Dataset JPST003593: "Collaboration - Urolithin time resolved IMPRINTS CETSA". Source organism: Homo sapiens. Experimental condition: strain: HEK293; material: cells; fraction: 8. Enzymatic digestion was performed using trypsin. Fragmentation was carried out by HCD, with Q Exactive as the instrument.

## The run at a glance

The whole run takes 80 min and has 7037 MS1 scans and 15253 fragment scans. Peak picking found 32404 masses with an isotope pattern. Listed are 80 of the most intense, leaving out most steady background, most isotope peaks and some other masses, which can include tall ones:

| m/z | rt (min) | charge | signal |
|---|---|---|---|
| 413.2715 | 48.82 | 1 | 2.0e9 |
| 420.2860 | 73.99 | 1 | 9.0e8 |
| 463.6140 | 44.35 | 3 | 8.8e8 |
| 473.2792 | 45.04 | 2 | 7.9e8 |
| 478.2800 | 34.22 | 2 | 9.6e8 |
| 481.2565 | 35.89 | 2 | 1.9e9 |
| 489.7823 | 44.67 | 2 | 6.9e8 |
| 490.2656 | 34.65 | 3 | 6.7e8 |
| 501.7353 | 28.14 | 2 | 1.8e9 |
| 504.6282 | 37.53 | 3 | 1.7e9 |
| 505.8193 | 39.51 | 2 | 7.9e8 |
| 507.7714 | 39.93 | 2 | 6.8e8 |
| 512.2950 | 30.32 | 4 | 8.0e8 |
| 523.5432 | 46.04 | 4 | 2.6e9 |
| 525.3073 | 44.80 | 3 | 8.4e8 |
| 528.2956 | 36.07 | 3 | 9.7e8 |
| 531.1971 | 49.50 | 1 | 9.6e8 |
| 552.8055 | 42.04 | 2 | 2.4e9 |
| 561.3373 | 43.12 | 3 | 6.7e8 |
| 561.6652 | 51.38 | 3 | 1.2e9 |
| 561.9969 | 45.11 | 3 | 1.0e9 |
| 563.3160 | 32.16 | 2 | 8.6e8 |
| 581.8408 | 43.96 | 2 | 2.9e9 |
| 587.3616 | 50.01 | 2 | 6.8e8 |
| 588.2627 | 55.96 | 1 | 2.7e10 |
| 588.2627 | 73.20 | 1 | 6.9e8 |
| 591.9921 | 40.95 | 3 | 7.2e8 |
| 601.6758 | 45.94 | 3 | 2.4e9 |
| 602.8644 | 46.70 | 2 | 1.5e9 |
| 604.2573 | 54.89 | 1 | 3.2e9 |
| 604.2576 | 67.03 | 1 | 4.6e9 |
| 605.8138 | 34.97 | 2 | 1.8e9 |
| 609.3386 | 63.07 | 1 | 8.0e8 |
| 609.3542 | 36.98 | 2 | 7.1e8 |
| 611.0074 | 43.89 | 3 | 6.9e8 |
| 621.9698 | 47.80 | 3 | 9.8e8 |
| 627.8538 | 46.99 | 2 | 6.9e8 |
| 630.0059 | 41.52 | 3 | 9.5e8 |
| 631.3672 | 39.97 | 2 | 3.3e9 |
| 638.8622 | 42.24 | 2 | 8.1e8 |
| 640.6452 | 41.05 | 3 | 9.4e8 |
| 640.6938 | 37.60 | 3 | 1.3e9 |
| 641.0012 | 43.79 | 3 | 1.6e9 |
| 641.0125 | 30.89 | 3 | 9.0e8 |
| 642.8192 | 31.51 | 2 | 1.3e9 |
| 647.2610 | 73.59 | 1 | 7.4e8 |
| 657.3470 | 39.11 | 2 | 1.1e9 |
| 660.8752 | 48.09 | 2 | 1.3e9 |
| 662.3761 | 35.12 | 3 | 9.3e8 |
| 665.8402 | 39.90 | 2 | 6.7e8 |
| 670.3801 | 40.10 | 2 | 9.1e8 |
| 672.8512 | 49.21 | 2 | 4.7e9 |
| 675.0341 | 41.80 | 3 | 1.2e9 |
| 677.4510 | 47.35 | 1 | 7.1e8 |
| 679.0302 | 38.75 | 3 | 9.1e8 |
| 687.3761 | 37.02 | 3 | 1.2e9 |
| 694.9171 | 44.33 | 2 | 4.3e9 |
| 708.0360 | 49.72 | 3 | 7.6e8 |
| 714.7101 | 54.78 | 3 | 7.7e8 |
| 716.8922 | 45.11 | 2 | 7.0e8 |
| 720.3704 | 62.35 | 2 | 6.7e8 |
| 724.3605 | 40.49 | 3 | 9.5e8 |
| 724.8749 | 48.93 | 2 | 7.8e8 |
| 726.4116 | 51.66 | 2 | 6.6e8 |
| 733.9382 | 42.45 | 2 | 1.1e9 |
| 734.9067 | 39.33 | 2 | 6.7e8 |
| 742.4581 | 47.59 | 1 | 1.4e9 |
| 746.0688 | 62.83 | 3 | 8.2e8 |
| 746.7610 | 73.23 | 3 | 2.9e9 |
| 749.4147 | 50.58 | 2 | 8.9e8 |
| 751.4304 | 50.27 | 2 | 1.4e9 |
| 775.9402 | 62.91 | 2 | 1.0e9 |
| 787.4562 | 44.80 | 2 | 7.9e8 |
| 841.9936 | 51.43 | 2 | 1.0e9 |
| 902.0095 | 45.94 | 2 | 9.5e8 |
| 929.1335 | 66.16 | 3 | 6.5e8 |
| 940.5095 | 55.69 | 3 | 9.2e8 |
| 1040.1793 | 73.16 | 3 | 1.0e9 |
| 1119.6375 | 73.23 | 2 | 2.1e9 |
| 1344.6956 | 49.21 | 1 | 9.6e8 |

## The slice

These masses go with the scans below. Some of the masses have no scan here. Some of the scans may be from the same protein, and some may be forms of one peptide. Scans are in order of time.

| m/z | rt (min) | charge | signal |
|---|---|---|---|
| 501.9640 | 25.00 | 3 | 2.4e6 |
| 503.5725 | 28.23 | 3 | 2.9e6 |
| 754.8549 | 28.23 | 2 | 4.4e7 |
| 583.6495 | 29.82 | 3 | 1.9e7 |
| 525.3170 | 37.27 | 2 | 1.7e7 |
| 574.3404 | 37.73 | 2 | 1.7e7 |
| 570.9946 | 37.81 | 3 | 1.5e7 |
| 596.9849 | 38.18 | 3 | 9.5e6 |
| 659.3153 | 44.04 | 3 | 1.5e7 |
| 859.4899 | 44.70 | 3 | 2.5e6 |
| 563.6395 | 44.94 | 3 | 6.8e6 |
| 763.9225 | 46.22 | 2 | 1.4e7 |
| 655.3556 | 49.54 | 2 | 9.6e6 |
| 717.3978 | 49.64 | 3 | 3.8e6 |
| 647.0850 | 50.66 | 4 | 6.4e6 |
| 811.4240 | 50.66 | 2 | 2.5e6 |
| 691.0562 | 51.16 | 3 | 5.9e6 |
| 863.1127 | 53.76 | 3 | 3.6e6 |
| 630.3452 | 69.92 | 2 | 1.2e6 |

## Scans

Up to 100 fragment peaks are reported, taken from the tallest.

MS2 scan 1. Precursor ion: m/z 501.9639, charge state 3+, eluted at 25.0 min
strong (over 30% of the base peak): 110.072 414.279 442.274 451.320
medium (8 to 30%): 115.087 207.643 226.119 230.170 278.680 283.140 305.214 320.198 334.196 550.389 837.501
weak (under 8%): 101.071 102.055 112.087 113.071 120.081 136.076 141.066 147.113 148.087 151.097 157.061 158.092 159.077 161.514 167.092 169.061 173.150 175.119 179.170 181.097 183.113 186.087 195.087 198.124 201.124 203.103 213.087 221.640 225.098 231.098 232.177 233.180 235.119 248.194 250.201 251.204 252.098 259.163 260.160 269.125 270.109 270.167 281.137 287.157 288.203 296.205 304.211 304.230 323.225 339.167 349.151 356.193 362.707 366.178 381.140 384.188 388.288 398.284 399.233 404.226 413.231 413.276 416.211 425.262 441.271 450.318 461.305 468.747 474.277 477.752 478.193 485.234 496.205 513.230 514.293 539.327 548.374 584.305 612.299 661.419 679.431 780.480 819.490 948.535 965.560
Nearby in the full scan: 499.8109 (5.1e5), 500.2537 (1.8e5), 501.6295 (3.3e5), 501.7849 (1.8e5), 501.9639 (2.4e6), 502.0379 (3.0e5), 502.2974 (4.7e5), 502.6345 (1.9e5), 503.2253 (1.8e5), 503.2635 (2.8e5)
Candidates: {"(tmtpro)-HPQGTEVK(tmtpro)": "99%"}
Source protein: Protein archease (ZBTB8OS, Q8IWT0)
Peaks accounted for: 451.320 y_1; 550.389 y_2; 679.431 y_3; 780.480 y_4; 837.501 y_5; 965.560 y_6; 442.274 b_1; 221.640 b_1 2+; 539.327 b_2; 270.167 b_2 2+; 334.196 b_3 2+; 362.707 b_4 2+; 413.231 b_5 2+; 477.752 b_6 2+; 661.419 y_3-H2O; 819.490 y_5-H2O; 948.535 y_6-NH3; 474.277 y_6-H2O 2+; 404.226 b_5-H2O 2+; 468.747 b_6-H2O 2+; 414.279 a_1; 141.066 GT-H2O internal; 158.092 QG-CO internal; 159.077 GT internal; 186.087 QG internal; 198.124 PQ-CO internal; 203.103 TE-CO internal; 213.087 TE-H2O internal; 226.119 PQ internal; 231.098 TE internal; 283.140 PQG internal; 384.188 PQGT internal; 513.230 PQGTE internal; 612.299 PQGTEV internal; 101.071 imm Q; 102.055 imm E; 110.072 imm H; 305.214 intact tag

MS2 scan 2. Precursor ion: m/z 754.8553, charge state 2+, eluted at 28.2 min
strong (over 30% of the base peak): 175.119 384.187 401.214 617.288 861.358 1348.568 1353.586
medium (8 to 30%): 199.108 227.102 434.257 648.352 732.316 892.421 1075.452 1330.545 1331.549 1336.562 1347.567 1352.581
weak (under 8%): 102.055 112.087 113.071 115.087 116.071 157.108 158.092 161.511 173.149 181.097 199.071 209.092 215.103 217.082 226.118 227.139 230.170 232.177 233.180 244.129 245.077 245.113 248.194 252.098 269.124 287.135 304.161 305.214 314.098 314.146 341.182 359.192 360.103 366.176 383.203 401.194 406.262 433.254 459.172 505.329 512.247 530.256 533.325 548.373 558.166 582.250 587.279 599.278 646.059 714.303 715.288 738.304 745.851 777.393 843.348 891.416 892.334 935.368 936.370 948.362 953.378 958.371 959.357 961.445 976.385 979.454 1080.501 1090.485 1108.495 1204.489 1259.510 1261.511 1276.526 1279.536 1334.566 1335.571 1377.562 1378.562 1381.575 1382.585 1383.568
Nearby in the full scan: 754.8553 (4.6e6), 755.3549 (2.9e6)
Candidates: {"(tmtpro)-EVDEDSEPER": "99%"}
Source protein: Ubiquitin carboxyl-terminal hydrolase 39 (USP39, Q53GS9)
Peaks accounted for: 175.119 y_1; 304.161 y_2; 401.214 y_3; 530.256 y_4; 617.288 y_5; 732.316 y_6; 861.358 y_7; 976.385 y_8; 1075.452 y_9; 434.257 b_1; 533.325 b_2; 648.352 b_3; 777.393 b_4; 892.421 b_5; 979.454 b_6; 1108.495 b_7; 157.108 y_1-H2O; 158.092 y_1-NH3; 287.135 y_2-NH3; 383.203 y_3-H2O; 384.187 y_3-NH3; 512.247 y_4-H2O; 599.278 y_5-H2O; 714.303 y_6-H2O; 715.288 y_6-NH3; 843.348 y_7-H2O; 958.371 y_8-H2O; 959.357 y_8-NH3; 961.445 b_6-H2O; 1090.485 b_7-H2O; 406.262 a_1; 505.329 a_2; 1080.501 a_7; 745.851 precursor-H2O 2+; 199.071 SE-H2O internal; 199.108 EP-CO internal; 209.092 EP-H2O internal; 215.103 VD internal; 217.082 SE internal; 227.102 EP internal; 245.077 DE internal; 360.103 DED internal; 459.172 VDED internal; 102.055 imm E; 112.087 imm R-NH3; 305.214 intact tag

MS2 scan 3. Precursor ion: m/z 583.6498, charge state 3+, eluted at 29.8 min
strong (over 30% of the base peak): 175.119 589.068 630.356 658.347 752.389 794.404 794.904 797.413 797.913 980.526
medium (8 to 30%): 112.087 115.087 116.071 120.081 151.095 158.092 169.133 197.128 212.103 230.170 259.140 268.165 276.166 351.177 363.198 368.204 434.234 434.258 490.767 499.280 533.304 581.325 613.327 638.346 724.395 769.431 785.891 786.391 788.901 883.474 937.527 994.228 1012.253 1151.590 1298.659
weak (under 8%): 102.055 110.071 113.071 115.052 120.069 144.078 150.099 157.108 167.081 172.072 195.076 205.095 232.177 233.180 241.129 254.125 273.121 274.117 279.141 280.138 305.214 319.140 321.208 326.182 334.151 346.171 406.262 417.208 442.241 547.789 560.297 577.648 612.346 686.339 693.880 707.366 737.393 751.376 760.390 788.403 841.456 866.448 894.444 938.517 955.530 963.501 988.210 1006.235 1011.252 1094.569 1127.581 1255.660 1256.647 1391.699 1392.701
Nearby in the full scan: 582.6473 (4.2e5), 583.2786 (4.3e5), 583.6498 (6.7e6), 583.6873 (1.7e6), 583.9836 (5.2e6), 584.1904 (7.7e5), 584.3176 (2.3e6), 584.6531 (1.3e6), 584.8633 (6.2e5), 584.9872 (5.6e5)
Candidates: {"(tmtpro)-EFGNPNRPVASTR": "99%"}
Source protein: 18S rRNA aminocarboxypropyltransferase (TSR3, Q9UJK0)
Peaks accounted for: 175.119 y_1; 276.166 y_2; 363.198 y_3; 434.234 y_4; 533.304 y_5; 630.356 y_6; 499.280 y_9 2+; 434.258 b_1; 581.325 b_2; 638.346 b_3; 752.389 b_4; 560.297 b_7 2+; 693.880 b_10 2+; 737.393 b_11 2+; 157.108 y_1-H2O; 158.092 y_1-NH3; 259.140 y_2-NH3; 346.171 y_3-NH3; 417.208 y_4-NH3; 612.346 y_6-H2O; 613.327 y_6-NH3; 769.431 y_7-NH3; 883.474 y_8-NH3; 442.241 y_8-NH3 2+; 980.526 y_9-NH3; 490.767 y_9-NH3 2+; 1094.569 y_10-NH3; 547.789 y_10-NH3 2+; 1151.590 y_11-NH3; 406.262 a_1; 724.395 a_4; 577.648 precursor-H2O 3+; 144.078 GN-CO internal; 169.133 PV-CO internal; 172.072 GN internal; 197.128 PV internal; 205.095 FG internal; 212.103 NP internal; 268.165 PVA internal; 319.140 FGN internal; 368.204 PNR internal; 102.055 imm E; 112.087 imm R-NH3; 120.081 imm F; 305.214 intact tag

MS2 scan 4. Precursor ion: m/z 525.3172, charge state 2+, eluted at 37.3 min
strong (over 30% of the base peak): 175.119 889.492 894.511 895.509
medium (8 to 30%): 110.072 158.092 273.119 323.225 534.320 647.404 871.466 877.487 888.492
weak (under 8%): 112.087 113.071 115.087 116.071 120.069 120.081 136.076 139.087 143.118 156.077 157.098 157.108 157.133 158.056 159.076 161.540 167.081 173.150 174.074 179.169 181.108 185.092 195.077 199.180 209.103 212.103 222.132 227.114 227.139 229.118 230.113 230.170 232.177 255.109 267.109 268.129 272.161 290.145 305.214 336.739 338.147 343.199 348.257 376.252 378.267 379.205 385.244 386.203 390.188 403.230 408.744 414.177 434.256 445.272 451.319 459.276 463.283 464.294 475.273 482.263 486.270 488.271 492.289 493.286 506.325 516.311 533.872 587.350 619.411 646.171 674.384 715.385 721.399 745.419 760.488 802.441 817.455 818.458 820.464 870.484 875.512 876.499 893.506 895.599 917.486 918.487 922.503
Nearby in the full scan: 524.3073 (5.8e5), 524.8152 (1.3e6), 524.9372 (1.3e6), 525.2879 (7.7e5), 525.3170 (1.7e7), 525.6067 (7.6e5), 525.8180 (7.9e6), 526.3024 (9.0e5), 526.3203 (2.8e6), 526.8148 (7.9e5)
Candidates: {"(tmtpro)-ASALIDR": "99%"}
Source protein: Isoform 2 of Band 4.1-like protein 3 (EPB41L3, Q9Y2J2-2) (or a close relative)
Peaks accounted for: 175.119 y_1; 290.145 y_2; 403.230 y_3; 516.311 y_4; 587.350 y_5; 674.384 y_6; 376.252 b_1; 463.283 b_2; 534.320 b_3; 647.404 b_4; 760.488 b_5; 875.512 b_6; 157.108 y_1-H2O; 158.092 y_1-NH3; 273.119 y_2-NH3; 386.203 y_3-NH3; 445.272 b_2-H2O; 348.257 a_1; 506.325 a_3; 619.411 a_4; 272.161 SAL internal; 385.244 SALI internal; 112.087 imm R-NH3; 305.214 intact tag

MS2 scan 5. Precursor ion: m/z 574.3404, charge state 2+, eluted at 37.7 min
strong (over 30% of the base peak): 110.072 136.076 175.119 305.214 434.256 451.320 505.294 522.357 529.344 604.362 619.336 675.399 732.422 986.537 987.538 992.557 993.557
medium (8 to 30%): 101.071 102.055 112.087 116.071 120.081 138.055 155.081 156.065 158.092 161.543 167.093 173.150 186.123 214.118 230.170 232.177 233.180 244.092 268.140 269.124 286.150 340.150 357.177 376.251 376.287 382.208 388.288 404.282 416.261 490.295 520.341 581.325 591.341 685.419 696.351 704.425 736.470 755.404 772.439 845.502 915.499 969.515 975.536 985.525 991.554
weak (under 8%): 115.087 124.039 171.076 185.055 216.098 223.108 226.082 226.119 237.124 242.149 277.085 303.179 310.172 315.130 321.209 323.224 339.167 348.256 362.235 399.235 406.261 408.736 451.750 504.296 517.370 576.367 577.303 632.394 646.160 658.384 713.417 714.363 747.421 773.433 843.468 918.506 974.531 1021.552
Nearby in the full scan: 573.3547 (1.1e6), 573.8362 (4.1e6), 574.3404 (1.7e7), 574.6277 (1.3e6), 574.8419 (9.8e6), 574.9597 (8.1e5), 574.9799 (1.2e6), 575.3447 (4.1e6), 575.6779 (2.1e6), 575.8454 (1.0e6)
Candidates: {"(tmtpro)-ANELLQR": "50%", "(tmtpro)-ANEILQR": "50%"}
Mass alone cannot separate the I and L versions.
Source protein: Nuclear pore complex protein Nup155 (NUP155, O75694) (or a close relative)
Peaks accounted for, assuming the first: 175.119 y_1; 303.179 y_2; 416.261 y_3; 529.344 y_4; 658.384 y_5; 772.439 y_6; 376.251 b_1; 490.295 b_2; 619.336 b_3; 732.422 b_4; 845.502 b_5; 158.092 y_1-NH3; 286.150 y_2-NH3; 399.235 y_3-NH3; 755.404 y_6-NH3; 348.256 a_1; 591.341 a_3; 704.425 a_4; 339.167 NEL-H2O internal; 357.177 NEL internal; 101.071 imm Q; 102.055 imm E; 112.087 imm R-NH3; 305.214 intact tag

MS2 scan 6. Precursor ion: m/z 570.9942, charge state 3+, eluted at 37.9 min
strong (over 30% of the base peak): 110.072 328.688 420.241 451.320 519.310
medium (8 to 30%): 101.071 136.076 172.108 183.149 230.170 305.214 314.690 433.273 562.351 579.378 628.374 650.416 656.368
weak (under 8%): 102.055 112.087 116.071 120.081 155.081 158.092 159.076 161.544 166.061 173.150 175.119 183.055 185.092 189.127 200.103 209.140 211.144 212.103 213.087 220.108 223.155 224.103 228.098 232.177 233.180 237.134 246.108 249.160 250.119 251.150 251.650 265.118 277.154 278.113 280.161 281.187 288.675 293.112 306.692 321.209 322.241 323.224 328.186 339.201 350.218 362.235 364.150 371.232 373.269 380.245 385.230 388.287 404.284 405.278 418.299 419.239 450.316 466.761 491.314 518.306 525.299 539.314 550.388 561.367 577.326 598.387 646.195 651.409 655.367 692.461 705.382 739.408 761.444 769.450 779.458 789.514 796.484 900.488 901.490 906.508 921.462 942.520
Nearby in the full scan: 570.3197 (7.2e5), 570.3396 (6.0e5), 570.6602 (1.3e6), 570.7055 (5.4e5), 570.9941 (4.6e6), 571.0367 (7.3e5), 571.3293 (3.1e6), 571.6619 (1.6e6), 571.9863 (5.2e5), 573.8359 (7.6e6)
Candidates: {"(tmtpro)-DVHIYEAQK(tmtpro)": "99%"}
Source protein: Protein N-lysine methyltransferase METTL21A (METTL21A, Q8WXB1)
Peaks accounted for: 451.320 y_1; 579.378 y_2; 650.416 y_3; 779.458 y_4; 942.520 y_5; 420.241 b_1; 519.310 b_2; 656.368 b_3; 328.688 b_3 2+; 769.450 b_4; 385.230 b_4 2+; 466.761 b_5 2+; 561.367 y_2-H2O; 562.351 y_2-NH3; 761.444 y_4-H2O; 491.314 a_2; 628.374 a_3; 172.108 AQ-CO internal; 200.103 AQ internal; 209.140 VH-CO internal; 223.155 HI-CO internal; 237.134 VH internal; 249.160 IY-CO internal; 251.150 HI internal; 265.118 YE-CO internal; 277.154 IY internal; 293.112 YE internal; 350.218 VHI internal; 364.150 YEA internal; 101.071 imm Q; 102.055 imm E; 110.072 imm H; 136.076 imm Y; 305.214 intact tag

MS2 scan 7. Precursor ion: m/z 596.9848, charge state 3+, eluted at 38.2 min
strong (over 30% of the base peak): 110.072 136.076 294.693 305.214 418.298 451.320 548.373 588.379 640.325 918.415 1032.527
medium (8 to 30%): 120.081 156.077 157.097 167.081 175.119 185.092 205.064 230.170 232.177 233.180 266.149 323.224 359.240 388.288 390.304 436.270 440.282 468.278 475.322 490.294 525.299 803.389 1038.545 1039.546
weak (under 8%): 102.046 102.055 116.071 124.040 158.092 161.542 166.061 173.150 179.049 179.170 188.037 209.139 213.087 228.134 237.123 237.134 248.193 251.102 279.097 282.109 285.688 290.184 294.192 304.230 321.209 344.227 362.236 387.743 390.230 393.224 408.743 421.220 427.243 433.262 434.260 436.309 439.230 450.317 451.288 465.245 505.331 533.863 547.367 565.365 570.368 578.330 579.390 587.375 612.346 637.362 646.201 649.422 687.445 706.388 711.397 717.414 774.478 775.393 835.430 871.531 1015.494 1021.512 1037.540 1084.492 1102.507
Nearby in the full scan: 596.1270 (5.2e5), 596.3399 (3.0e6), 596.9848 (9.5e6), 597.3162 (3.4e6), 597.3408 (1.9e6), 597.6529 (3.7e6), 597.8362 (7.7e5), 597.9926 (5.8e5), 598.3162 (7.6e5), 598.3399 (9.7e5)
Candidates: {"(tmtpro)-YGDYDPSVHK(tmtpro)": "99%"}
Source protein: Merlin (NF2, P35240)
Peaks accounted for: 451.320 y_1; 588.379 y_2; 294.693 y_2 2+; 687.445 y_3; 344.227 y_3 2+; 774.478 y_4; 387.743 y_4 2+; 871.531 y_5; 436.270 y_5 2+; 468.278 b_1; 525.299 b_2; 640.325 b_3; 803.389 b_4; 918.415 b_5; 1102.507 b_7; 570.368 y_2-H2O; 1084.492 b_7-H2O; 440.282 a_1; 775.393 a_4; 157.097 PS-CO internal; 167.081 PS-H2O internal; 185.092 PS internal; 209.139 VH-CO internal; 213.087 DP internal; 237.134 VH internal; 251.102 DY-CO internal; 279.097 DY internal; 421.220 PSVH internal; 110.072 imm H; 136.076 imm Y; 305.214 intact tag

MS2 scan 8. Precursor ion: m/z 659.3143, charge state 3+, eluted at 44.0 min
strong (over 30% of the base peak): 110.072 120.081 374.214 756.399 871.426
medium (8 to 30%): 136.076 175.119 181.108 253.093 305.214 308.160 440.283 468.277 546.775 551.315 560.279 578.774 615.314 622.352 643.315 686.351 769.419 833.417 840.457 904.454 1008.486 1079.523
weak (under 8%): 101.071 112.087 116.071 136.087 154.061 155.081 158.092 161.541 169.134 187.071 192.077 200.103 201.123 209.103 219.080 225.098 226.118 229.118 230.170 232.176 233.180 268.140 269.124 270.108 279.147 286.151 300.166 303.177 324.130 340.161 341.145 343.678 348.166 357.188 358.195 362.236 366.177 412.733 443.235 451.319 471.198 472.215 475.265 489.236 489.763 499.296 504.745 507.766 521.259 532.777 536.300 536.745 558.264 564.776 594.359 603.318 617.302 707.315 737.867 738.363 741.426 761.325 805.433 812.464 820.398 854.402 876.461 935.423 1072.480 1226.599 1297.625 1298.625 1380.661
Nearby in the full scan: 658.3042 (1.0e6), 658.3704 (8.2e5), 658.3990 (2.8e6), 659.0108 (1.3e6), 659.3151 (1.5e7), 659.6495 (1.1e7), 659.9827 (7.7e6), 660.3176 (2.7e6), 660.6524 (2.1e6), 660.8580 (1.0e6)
Candidates: {"(tmtpro)-YM(ox)AFAHDLM(ox)ADAQR": "99%"}
Source protein: Arylsulfatase A (ARSA, P15289)
Peaks accounted for: 175.119 y_1; 303.177 y_2; 374.214 y_3; 489.236 y_4; 560.279 y_5; 707.315 y_6; 820.398 y_7; 935.423 y_8; 1072.480 y_9; 536.745 y_9 2+; 468.277 b_1; 615.314 b_2; 686.351 b_3; 833.417 b_4; 904.454 b_5; 521.259 b_6 2+; 578.774 b_7 2+; 158.092 y_1-NH3; 286.151 y_2-NH3; 357.188 y_3-NH3; 472.215 y_4-NH3; 643.315 y_6-CH4SO; 756.399 y_7-CH4SO; 871.426 y_8-CH4SO; 1008.486 y_9-CH4SO; 504.745 y_9-CH4SO 2+; 1079.523 y_10-CH4SO; 1297.625 y_12-CH4SO; 551.315 b_2-CH4SO; 622.352 b_3-CH4SO; 769.419 b_4-CH4SO; 840.457 b_5-CH4SO; 440.283 a_1; 876.461 a_5; 181.108 AH-CO internal; 187.071 AD internal; 200.103 AQ internal; 201.123 DL-CO internal; 209.103 AH internal; 219.080 M(ox)A internal; 225.098 HD-CO internal; 229.118 DL internal; 253.093 HD internal; 324.130 AHD internal; 366.177 HDL internal; 471.198 FAHD internal; 101.071 imm Q; 110.072 imm H; 112.087 imm R-NH3; 120.081 imm F; 136.076 imm Y; 305.214 intact tag; 1298.625 y_12-CH4SO iso1

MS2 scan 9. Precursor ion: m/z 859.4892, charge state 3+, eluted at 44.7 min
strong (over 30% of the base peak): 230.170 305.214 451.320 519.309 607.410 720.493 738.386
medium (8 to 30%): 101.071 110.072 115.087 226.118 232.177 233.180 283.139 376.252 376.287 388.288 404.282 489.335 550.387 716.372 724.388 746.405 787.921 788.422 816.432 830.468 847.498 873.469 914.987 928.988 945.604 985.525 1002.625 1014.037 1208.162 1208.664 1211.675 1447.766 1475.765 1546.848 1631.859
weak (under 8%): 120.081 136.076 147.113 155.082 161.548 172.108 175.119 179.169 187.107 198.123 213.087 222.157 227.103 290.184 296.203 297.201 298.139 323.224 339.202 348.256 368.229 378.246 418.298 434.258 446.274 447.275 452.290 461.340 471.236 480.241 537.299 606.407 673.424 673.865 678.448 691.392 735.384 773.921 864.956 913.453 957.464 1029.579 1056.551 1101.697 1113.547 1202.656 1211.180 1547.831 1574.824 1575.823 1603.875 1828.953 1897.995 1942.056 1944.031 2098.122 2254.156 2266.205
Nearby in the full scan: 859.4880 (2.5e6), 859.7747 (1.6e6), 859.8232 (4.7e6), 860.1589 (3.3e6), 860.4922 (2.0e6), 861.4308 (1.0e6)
Candidates: {"(tmtpro)-VDATRPEATTEVGPQIGVK(tmtpro)": "99%"}
Source protein: Msx2-interacting protein (SPEN, Q96T58)
Peaks accounted for: 451.320 y_1; 550.387 y_2; 607.410 y_3; 720.493 y_4; 945.604 y_6; 1002.625 y_7; 1101.697 y_8; 1029.579 y_17 2+; 404.282 b_1; 519.309 b_2; 691.392 b_4; 847.498 b_5; 537.299 b_7 2+; 673.865 b_10 2+; 1475.765 b_11; 738.386 b_11 2+; 1574.824 b_12; 787.921 b_12 2+; 1631.859 b_13; 816.432 b_13 2+; 864.956 b_14 2+; 928.988 b_15 2+; 985.525 b_16 2+; 1014.037 b_17 2+; 830.468 b_5-NH3; 376.287 a_1; 1447.766 a_11; 1546.848 a_12; 155.082 GP internal; 198.123 PQ-CO internal; 226.118 PQ internal; 227.103 PE internal; 283.139 GPQ internal; 298.139 PEA internal; 339.202 PQI internal; 101.071 imm Q; 305.214 intact tag; 788.422 b_12 2+ iso1; 1575.823 b_12 iso1

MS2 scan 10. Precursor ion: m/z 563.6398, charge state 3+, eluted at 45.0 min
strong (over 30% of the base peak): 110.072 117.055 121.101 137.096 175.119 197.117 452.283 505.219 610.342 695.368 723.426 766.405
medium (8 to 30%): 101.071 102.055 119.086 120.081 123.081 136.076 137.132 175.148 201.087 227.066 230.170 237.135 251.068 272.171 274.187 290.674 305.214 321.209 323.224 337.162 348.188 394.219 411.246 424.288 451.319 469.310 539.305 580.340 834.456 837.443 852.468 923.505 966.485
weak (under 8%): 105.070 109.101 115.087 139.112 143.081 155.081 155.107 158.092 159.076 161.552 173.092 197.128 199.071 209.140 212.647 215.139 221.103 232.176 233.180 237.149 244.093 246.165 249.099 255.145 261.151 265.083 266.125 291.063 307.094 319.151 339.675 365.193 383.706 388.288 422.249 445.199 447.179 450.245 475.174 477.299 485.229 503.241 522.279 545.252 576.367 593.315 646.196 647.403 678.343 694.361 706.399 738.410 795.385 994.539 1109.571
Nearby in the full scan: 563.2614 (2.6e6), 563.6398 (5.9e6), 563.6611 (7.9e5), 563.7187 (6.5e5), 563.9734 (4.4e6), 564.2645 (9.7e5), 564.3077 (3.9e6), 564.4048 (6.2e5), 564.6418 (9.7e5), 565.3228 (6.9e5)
Candidates: {"(tmtpro)-FQDAAELAQHVR": "99%"}
Source protein: Zinc finger protein 580 (ZNF580, Q9UK33)
Peaks accounted for: 175.119 y_1; 274.187 y_2; 411.246 y_3; 539.305 y_4; 610.342 y_5; 723.426 y_6; 852.468 y_7; 923.505 y_8; 994.539 y_9; 1109.571 y_10; 452.283 b_1; 580.340 b_2; 695.368 b_3; 766.405 b_4; 837.443 b_5; 966.485 b_6; 158.092 y_1-NH3; 394.219 y_3-NH3; 522.279 y_4-NH3; 593.315 y_5-NH3; 706.399 y_6-NH3; 834.456 y_7-H2O; 678.343 b_3-NH3; 424.288 a_1; 738.410 a_4; 115.087 AA-CO internal; 143.081 AA internal; 173.092 AE-CO internal; 201.087 AE internal; 209.140 HV-CO internal; 237.135 HV internal; 244.093 QD internal; 266.125 QH internal; 337.162 AQH internal; 365.193 QHV internal; 450.245 LAQH internal; 101.071 imm Q; 102.055 imm E; 110.072 imm H; 120.081 imm F; 305.214 intact tag

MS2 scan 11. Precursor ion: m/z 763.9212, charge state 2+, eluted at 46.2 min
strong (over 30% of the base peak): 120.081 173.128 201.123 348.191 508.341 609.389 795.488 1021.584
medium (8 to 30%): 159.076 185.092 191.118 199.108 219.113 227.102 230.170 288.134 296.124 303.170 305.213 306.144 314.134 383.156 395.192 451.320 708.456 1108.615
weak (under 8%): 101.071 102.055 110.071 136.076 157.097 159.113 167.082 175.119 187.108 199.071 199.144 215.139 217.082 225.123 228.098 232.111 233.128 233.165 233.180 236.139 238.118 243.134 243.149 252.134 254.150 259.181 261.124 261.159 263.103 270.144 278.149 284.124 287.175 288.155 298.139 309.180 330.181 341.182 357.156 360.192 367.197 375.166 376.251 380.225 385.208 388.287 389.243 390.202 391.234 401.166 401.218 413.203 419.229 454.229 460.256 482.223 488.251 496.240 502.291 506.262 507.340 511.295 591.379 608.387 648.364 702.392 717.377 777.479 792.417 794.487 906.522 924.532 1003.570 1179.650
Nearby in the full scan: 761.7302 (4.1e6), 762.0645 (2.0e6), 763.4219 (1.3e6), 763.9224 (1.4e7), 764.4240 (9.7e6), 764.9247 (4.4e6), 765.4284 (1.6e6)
Candidates: {"SIFASPESVTGK(tmtpro)": "99%"}
Source protein: Survival of motor neuron-related-splicing factor 30 (SMNDC1, O75940)
Peaks accounted for: 451.320 y_1; 508.341 y_2; 609.389 y_3; 708.456 y_4; 795.488 y_5; 924.532 y_6; 1021.584 y_7; 511.295 y_7 2+; 1108.615 y_8; 1179.650 y_9; 201.123 b_2; 348.191 b_3; 419.229 b_4; 506.262 b_5; 591.379 y_3-H2O; 777.479 y_5-H2O; 906.522 y_6-H2O; 1003.570 y_7-H2O; 502.291 y_7-H2O 2+; 330.181 b_3-H2O; 401.218 b_4-H2O; 488.251 b_5-H2O; 173.128 a_2; 391.234 a_4; 157.097 SP-CO internal; 159.076 AS internal; 159.113 SV-CO internal; 167.082 SP-H2O internal; 185.092 SP internal; 187.108 SV internal; 191.118 FA-CO internal; 199.071 ES-H2O internal; 199.108 PE-CO internal; 217.082 ES internal; 219.113 FA internal; 227.102 PE internal; 233.165 IF-CO internal; 261.159 IF internal; 270.144 SVT-H2O internal; 288.134 FAS-H2O internal; 288.155 SVT internal; 296.124 SPE-H2O internal; 306.144 FAS internal; 314.134 SPE internal; 401.166 SPES internal; 413.203 PESV internal; 102.055 imm E; 120.081 imm F; 305.213 intact tag

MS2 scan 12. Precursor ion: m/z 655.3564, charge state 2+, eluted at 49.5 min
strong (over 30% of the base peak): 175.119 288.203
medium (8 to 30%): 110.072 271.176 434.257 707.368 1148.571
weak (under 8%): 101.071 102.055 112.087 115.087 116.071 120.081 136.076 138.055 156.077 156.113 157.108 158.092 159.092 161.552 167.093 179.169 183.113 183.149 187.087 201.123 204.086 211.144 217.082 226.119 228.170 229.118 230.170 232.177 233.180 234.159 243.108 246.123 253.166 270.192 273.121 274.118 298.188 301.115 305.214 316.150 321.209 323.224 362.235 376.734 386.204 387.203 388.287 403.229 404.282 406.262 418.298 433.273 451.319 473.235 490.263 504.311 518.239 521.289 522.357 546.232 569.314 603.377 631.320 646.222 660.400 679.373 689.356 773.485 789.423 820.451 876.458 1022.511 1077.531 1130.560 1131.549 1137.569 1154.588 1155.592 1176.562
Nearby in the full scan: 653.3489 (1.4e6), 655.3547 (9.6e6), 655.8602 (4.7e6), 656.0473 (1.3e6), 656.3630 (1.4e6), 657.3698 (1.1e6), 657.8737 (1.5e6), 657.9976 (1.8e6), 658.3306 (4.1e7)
Candidates: {"(tmtpro)-ESWISDIR": "99%"}
Source protein: Coronin-7 (CORO7, P57737)
Peaks accounted for: 175.119 y_1; 288.203 y_2; 403.229 y_3; 490.263 y_4; 789.423 y_6; 876.458 y_7; 434.257 b_1; 521.289 b_2; 707.368 b_3; 820.451 b_4; 1022.511 b_6; 157.108 y_1-H2O; 158.092 y_1-NH3; 270.192 y_2-H2O; 271.176 y_2-NH3; 386.204 y_3-NH3; 473.235 y_4-NH3; 689.356 b_3-H2O; 406.262 a_1; 679.373 a_3; 183.113 IS-H2O internal; 201.123 IS internal; 229.118 DI internal; 246.123 SW-CO internal; 274.118 SW internal; 316.150 ISD internal; 387.203 SWI internal; 102.055 imm E; 112.087 imm R-NH3; 159.092 imm W; 305.214 intact tag

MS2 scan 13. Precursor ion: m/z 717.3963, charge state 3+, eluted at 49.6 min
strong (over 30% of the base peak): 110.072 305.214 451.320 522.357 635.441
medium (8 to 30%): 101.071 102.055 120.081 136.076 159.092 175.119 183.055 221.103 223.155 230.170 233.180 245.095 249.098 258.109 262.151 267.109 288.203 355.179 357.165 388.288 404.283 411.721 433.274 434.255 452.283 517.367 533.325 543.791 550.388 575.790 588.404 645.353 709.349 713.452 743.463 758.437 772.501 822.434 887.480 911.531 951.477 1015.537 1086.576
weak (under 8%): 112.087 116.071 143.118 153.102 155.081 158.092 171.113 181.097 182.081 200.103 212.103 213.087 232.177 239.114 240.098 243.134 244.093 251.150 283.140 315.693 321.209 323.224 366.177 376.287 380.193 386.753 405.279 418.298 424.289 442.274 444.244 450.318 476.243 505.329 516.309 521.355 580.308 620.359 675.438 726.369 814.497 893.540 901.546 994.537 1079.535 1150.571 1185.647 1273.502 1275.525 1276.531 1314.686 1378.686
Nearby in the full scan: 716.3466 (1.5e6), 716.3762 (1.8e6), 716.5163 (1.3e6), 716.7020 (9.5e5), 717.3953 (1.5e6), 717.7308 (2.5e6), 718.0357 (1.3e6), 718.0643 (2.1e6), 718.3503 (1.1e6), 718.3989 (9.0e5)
Candidates: {"(tmtpro)-QM(ox)ELEQAVEHIAK(tmtpro)": "99%"}
Source protein: Msx2-interacting protein (SPEN, Q96T58)
Peaks accounted for: 451.320 y_1; 522.357 y_2; 635.441 y_3; 772.501 y_4; 386.753 y_4 2+; 901.546 y_5; 433.274 b_1; 580.308 b_2; 709.349 b_3; 822.434 b_4; 951.477 b_5; 1079.535 b_6; 1150.571 b_7; 1378.686 b_9; 505.329 y_2-NH3; 442.274 y_5-H2O 2+; 516.309 b_2-CH4SO; 645.353 b_3-CH4SO; 758.437 b_4-CH4SO; 887.480 b_5-CH4SO; 1015.537 b_6-CH4SO; 1086.576 b_7-CH4SO; 1185.647 b_8-CH4SO; 1314.686 b_9-CH4SO; 405.279 a_1; 366.177 VEH internal; 380.193 EHI internal; 101.071 imm Q; 102.055 imm E; 110.072 imm H; 305.214 intact tag

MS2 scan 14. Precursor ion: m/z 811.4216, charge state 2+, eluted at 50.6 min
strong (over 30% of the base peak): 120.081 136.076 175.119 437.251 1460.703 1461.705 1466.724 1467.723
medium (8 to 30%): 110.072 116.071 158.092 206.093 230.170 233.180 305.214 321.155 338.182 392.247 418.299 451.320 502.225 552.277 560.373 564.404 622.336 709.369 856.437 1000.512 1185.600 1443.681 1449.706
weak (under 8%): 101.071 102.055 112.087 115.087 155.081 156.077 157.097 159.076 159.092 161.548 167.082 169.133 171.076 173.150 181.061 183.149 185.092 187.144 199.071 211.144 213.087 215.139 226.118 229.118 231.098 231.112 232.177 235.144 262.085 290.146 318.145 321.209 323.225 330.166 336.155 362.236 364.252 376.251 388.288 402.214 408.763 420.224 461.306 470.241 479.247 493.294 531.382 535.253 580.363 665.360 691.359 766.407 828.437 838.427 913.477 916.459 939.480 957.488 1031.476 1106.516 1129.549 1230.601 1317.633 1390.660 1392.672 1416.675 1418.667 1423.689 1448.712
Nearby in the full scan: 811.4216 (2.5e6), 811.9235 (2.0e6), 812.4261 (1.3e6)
Candidates: {"(tmtpro)-STESFTLDVYR": "99%"}
Source protein: UDP-N-acetylglucosamine transferase subunit ALG13 (ALG13, Q9NP73)
Peaks accounted for: 175.119 y_1; 338.182 y_2; 437.251 y_3; 552.277 y_4; 665.360 y_5; 766.407 y_6; 913.477 y_7; 1000.512 y_8; 1129.549 y_9; 1230.601 y_10; 392.247 b_1; 493.294 b_2; 622.336 b_3; 709.369 b_4; 856.437 b_5; 957.488 b_6; 1185.600 b_8; 158.092 y_1-NH3; 321.155 y_2-NH3; 420.224 y_3-NH3; 535.253 y_4-NH3; 691.359 b_4-H2O; 838.427 b_5-H2O; 939.480 b_6-H2O; 364.252 a_1; 828.437 a_5; 187.144 TL-CO internal; 213.087 TE-H2O internal; 215.139 TL internal; 229.118 LD internal; 231.098 TE internal; 318.145 SFT-H2O internal; 330.166 TLD internal; 336.155 SFT internal; 102.055 imm E; 112.087 imm R-NH3; 120.081 imm F; 136.076 imm Y; 305.214 intact tag

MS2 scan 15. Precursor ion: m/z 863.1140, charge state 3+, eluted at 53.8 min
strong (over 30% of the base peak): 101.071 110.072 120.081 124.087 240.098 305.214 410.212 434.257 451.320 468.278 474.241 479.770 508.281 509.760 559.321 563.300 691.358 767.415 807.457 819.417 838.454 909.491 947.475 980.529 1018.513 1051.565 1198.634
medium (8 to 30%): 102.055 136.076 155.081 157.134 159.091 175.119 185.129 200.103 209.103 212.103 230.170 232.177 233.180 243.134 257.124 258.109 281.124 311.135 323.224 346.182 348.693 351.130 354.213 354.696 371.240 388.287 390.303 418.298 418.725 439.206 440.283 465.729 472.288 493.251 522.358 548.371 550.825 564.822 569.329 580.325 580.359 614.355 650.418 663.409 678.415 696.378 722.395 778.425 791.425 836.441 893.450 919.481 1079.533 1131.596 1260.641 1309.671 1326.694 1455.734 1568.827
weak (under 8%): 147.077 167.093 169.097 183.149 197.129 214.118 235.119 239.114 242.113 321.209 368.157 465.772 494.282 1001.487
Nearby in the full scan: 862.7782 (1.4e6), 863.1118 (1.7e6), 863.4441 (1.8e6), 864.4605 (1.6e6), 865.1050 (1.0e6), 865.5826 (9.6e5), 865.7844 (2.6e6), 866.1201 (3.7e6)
Candidates: {"(tmtpro)-EEQQQALEQFAAAAAHSTPVR as its M+1 isotope": "99%"}
Source protein: Isoform 2 of Band 4.1-like protein 3 (EPB41L3, Q9Y2J2-2) (or a close relative)
Peaks accounted for: 175.119 y_1; 371.240 y_3; 472.288 y_4; 559.321 y_5; 696.378 y_6; 348.693 y_6 2+; 767.415 y_7; 838.454 y_8; 909.491 y_9; 980.529 y_10; 1051.565 y_11; 1198.634 y_12; 1326.694 y_13; 1455.734 y_14; 1568.827 y_15; 434.257 b_1; 563.300 b_2; 691.358 b_3; 819.417 b_4; 947.475 b_5; 1018.513 b_6; 1131.596 b_7; 1260.641 b_8; 354.213 y_3-NH3; 1309.671 y_13-NH3; 1001.487 b_6-NH3; 791.425 a_4; 919.481 a_5; 157.134 AL-CO internal; 185.129 AL internal; 197.129 PV internal; 200.103 QA internal; 209.103 AH internal; 214.118 AAA internal; 240.098 EQ-H2O internal; 243.134 LE internal; 257.124 QQ internal; 258.109 EQ internal; 101.071 imm Q; 102.055 imm E; 110.072 imm H; 120.081 imm F; 305.214 intact tag

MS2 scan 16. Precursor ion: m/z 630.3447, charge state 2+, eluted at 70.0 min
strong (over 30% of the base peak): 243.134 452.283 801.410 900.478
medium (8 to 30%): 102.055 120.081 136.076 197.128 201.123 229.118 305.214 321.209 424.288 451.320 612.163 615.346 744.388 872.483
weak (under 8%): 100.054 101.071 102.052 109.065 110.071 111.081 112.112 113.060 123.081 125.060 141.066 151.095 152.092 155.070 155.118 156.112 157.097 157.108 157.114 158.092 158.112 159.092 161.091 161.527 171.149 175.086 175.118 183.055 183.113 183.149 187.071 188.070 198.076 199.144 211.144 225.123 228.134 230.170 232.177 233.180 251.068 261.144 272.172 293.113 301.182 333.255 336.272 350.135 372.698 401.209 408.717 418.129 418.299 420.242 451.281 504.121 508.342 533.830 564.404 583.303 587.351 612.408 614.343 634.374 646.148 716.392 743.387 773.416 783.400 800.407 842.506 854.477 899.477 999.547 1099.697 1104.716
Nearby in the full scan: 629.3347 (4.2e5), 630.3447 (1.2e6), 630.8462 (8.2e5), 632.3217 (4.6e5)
Candidates: {"(tmtpro)-FYEGVVEL": "98%"}
Source protein: Nuclear pore complex protein Nup155 (NUP155, O75694)
Peaks accounted for: 261.144 y_2; 452.283 b_1; 615.346 b_2; 744.388 b_3; 801.410 b_4; 900.478 b_5; 999.547 b_6; 243.134 y_2-H2O; 783.400 b_4-H2O; 424.288 a_1; 587.351 a_2; 716.392 a_3; 773.416 a_4; 872.483 a_5; 157.097 GV internal; 171.149 VV-CO internal; 187.071 EG internal; 199.144 VV internal; 201.123 VE-CO internal; 229.118 VE internal; 293.113 YE internal; 350.135 YEG internal; 102.055 imm E; 120.081 imm F; 136.076 imm Y; 305.214 intact tag

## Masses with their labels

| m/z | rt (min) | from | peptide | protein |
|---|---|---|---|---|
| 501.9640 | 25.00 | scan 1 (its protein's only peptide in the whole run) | (tmtpro)-HPQGTEVK(tmtpro) | ZBTB8OS (rests on one peptide) |
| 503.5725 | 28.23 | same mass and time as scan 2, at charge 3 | (tmtpro)-EVDEDSEPER | USP39 |
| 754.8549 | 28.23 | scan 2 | (tmtpro)-EVDEDSEPER | USP39 |
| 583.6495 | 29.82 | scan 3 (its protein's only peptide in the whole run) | (tmtpro)-EFGNPNRPVASTR | TSR3 (rests on one peptide) |
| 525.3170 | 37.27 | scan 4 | (tmtpro)-ASALIDR | EPB41L3 (or a close relative) |
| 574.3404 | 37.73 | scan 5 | (tmtpro)-ANELLQR (I or L uncertain) | NUP155 (or a close relative) |
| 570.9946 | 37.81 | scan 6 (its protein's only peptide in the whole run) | (tmtpro)-DVHIYEAQK(tmtpro) | METTL21A (rests on one peptide) |
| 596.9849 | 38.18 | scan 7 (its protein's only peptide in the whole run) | (tmtpro)-YGDYDPSVHK(tmtpro) | NF2 (rests on one peptide) |
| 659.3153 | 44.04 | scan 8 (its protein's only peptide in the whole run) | (tmtpro)-YM(ox)AFAHDLM(ox)ADAQR | ARSA (rests on one peptide) |
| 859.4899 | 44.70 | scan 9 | (tmtpro)-VDATRPEATTEVGPQIGVK(tmtpro) | SPEN |
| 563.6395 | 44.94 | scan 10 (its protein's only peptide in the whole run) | (tmtpro)-FQDAAELAQHVR | ZNF580 (rests on one peptide) |
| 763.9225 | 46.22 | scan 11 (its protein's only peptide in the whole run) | SIFASPESVTGK(tmtpro) | SMNDC1 (rests on one peptide) |
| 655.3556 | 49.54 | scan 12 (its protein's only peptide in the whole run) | (tmtpro)-ESWISDIR | CORO7 (rests on one peptide) |
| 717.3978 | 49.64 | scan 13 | (tmtpro)-QM(ox)ELEQAVEHIAK(tmtpro) | SPEN |
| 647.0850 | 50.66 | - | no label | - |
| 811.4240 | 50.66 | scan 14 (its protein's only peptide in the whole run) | (tmtpro)-STESFTLDVYR | ALG13 (rests on one peptide) |
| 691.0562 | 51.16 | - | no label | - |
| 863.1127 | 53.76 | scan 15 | (tmtpro)-EEQQQALEQFAAAAAHSTPVR as its M+1 isotope | EPB41L3 (or a close relative) |
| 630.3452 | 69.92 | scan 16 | (tmtpro)-FYEGVVEL | NUP155 |

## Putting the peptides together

- Scans 4 and 15: 2 peptides of Isoform 2 of Band 4.1-like protein 3 (EPB41L3, Q9Y2J2-2). These scans cover residues 39-59 and 419-425 of its 865 residues. Each could also come from a close relative.
- Scans 5 and 16: 2 peptides of Nuclear pore complex protein Nup155 (NUP155, O75694). These scans cover residues 877-883 and 925-932 of its 1391 residues. 1 of the peptides could also come from a close relative.
- Scans 9 and 13: 2 peptides of Msx2-interacting protein (SPEN, Q96T58). These scans cover residues 2006-2024 and 2168-2180 of its 3664 residues.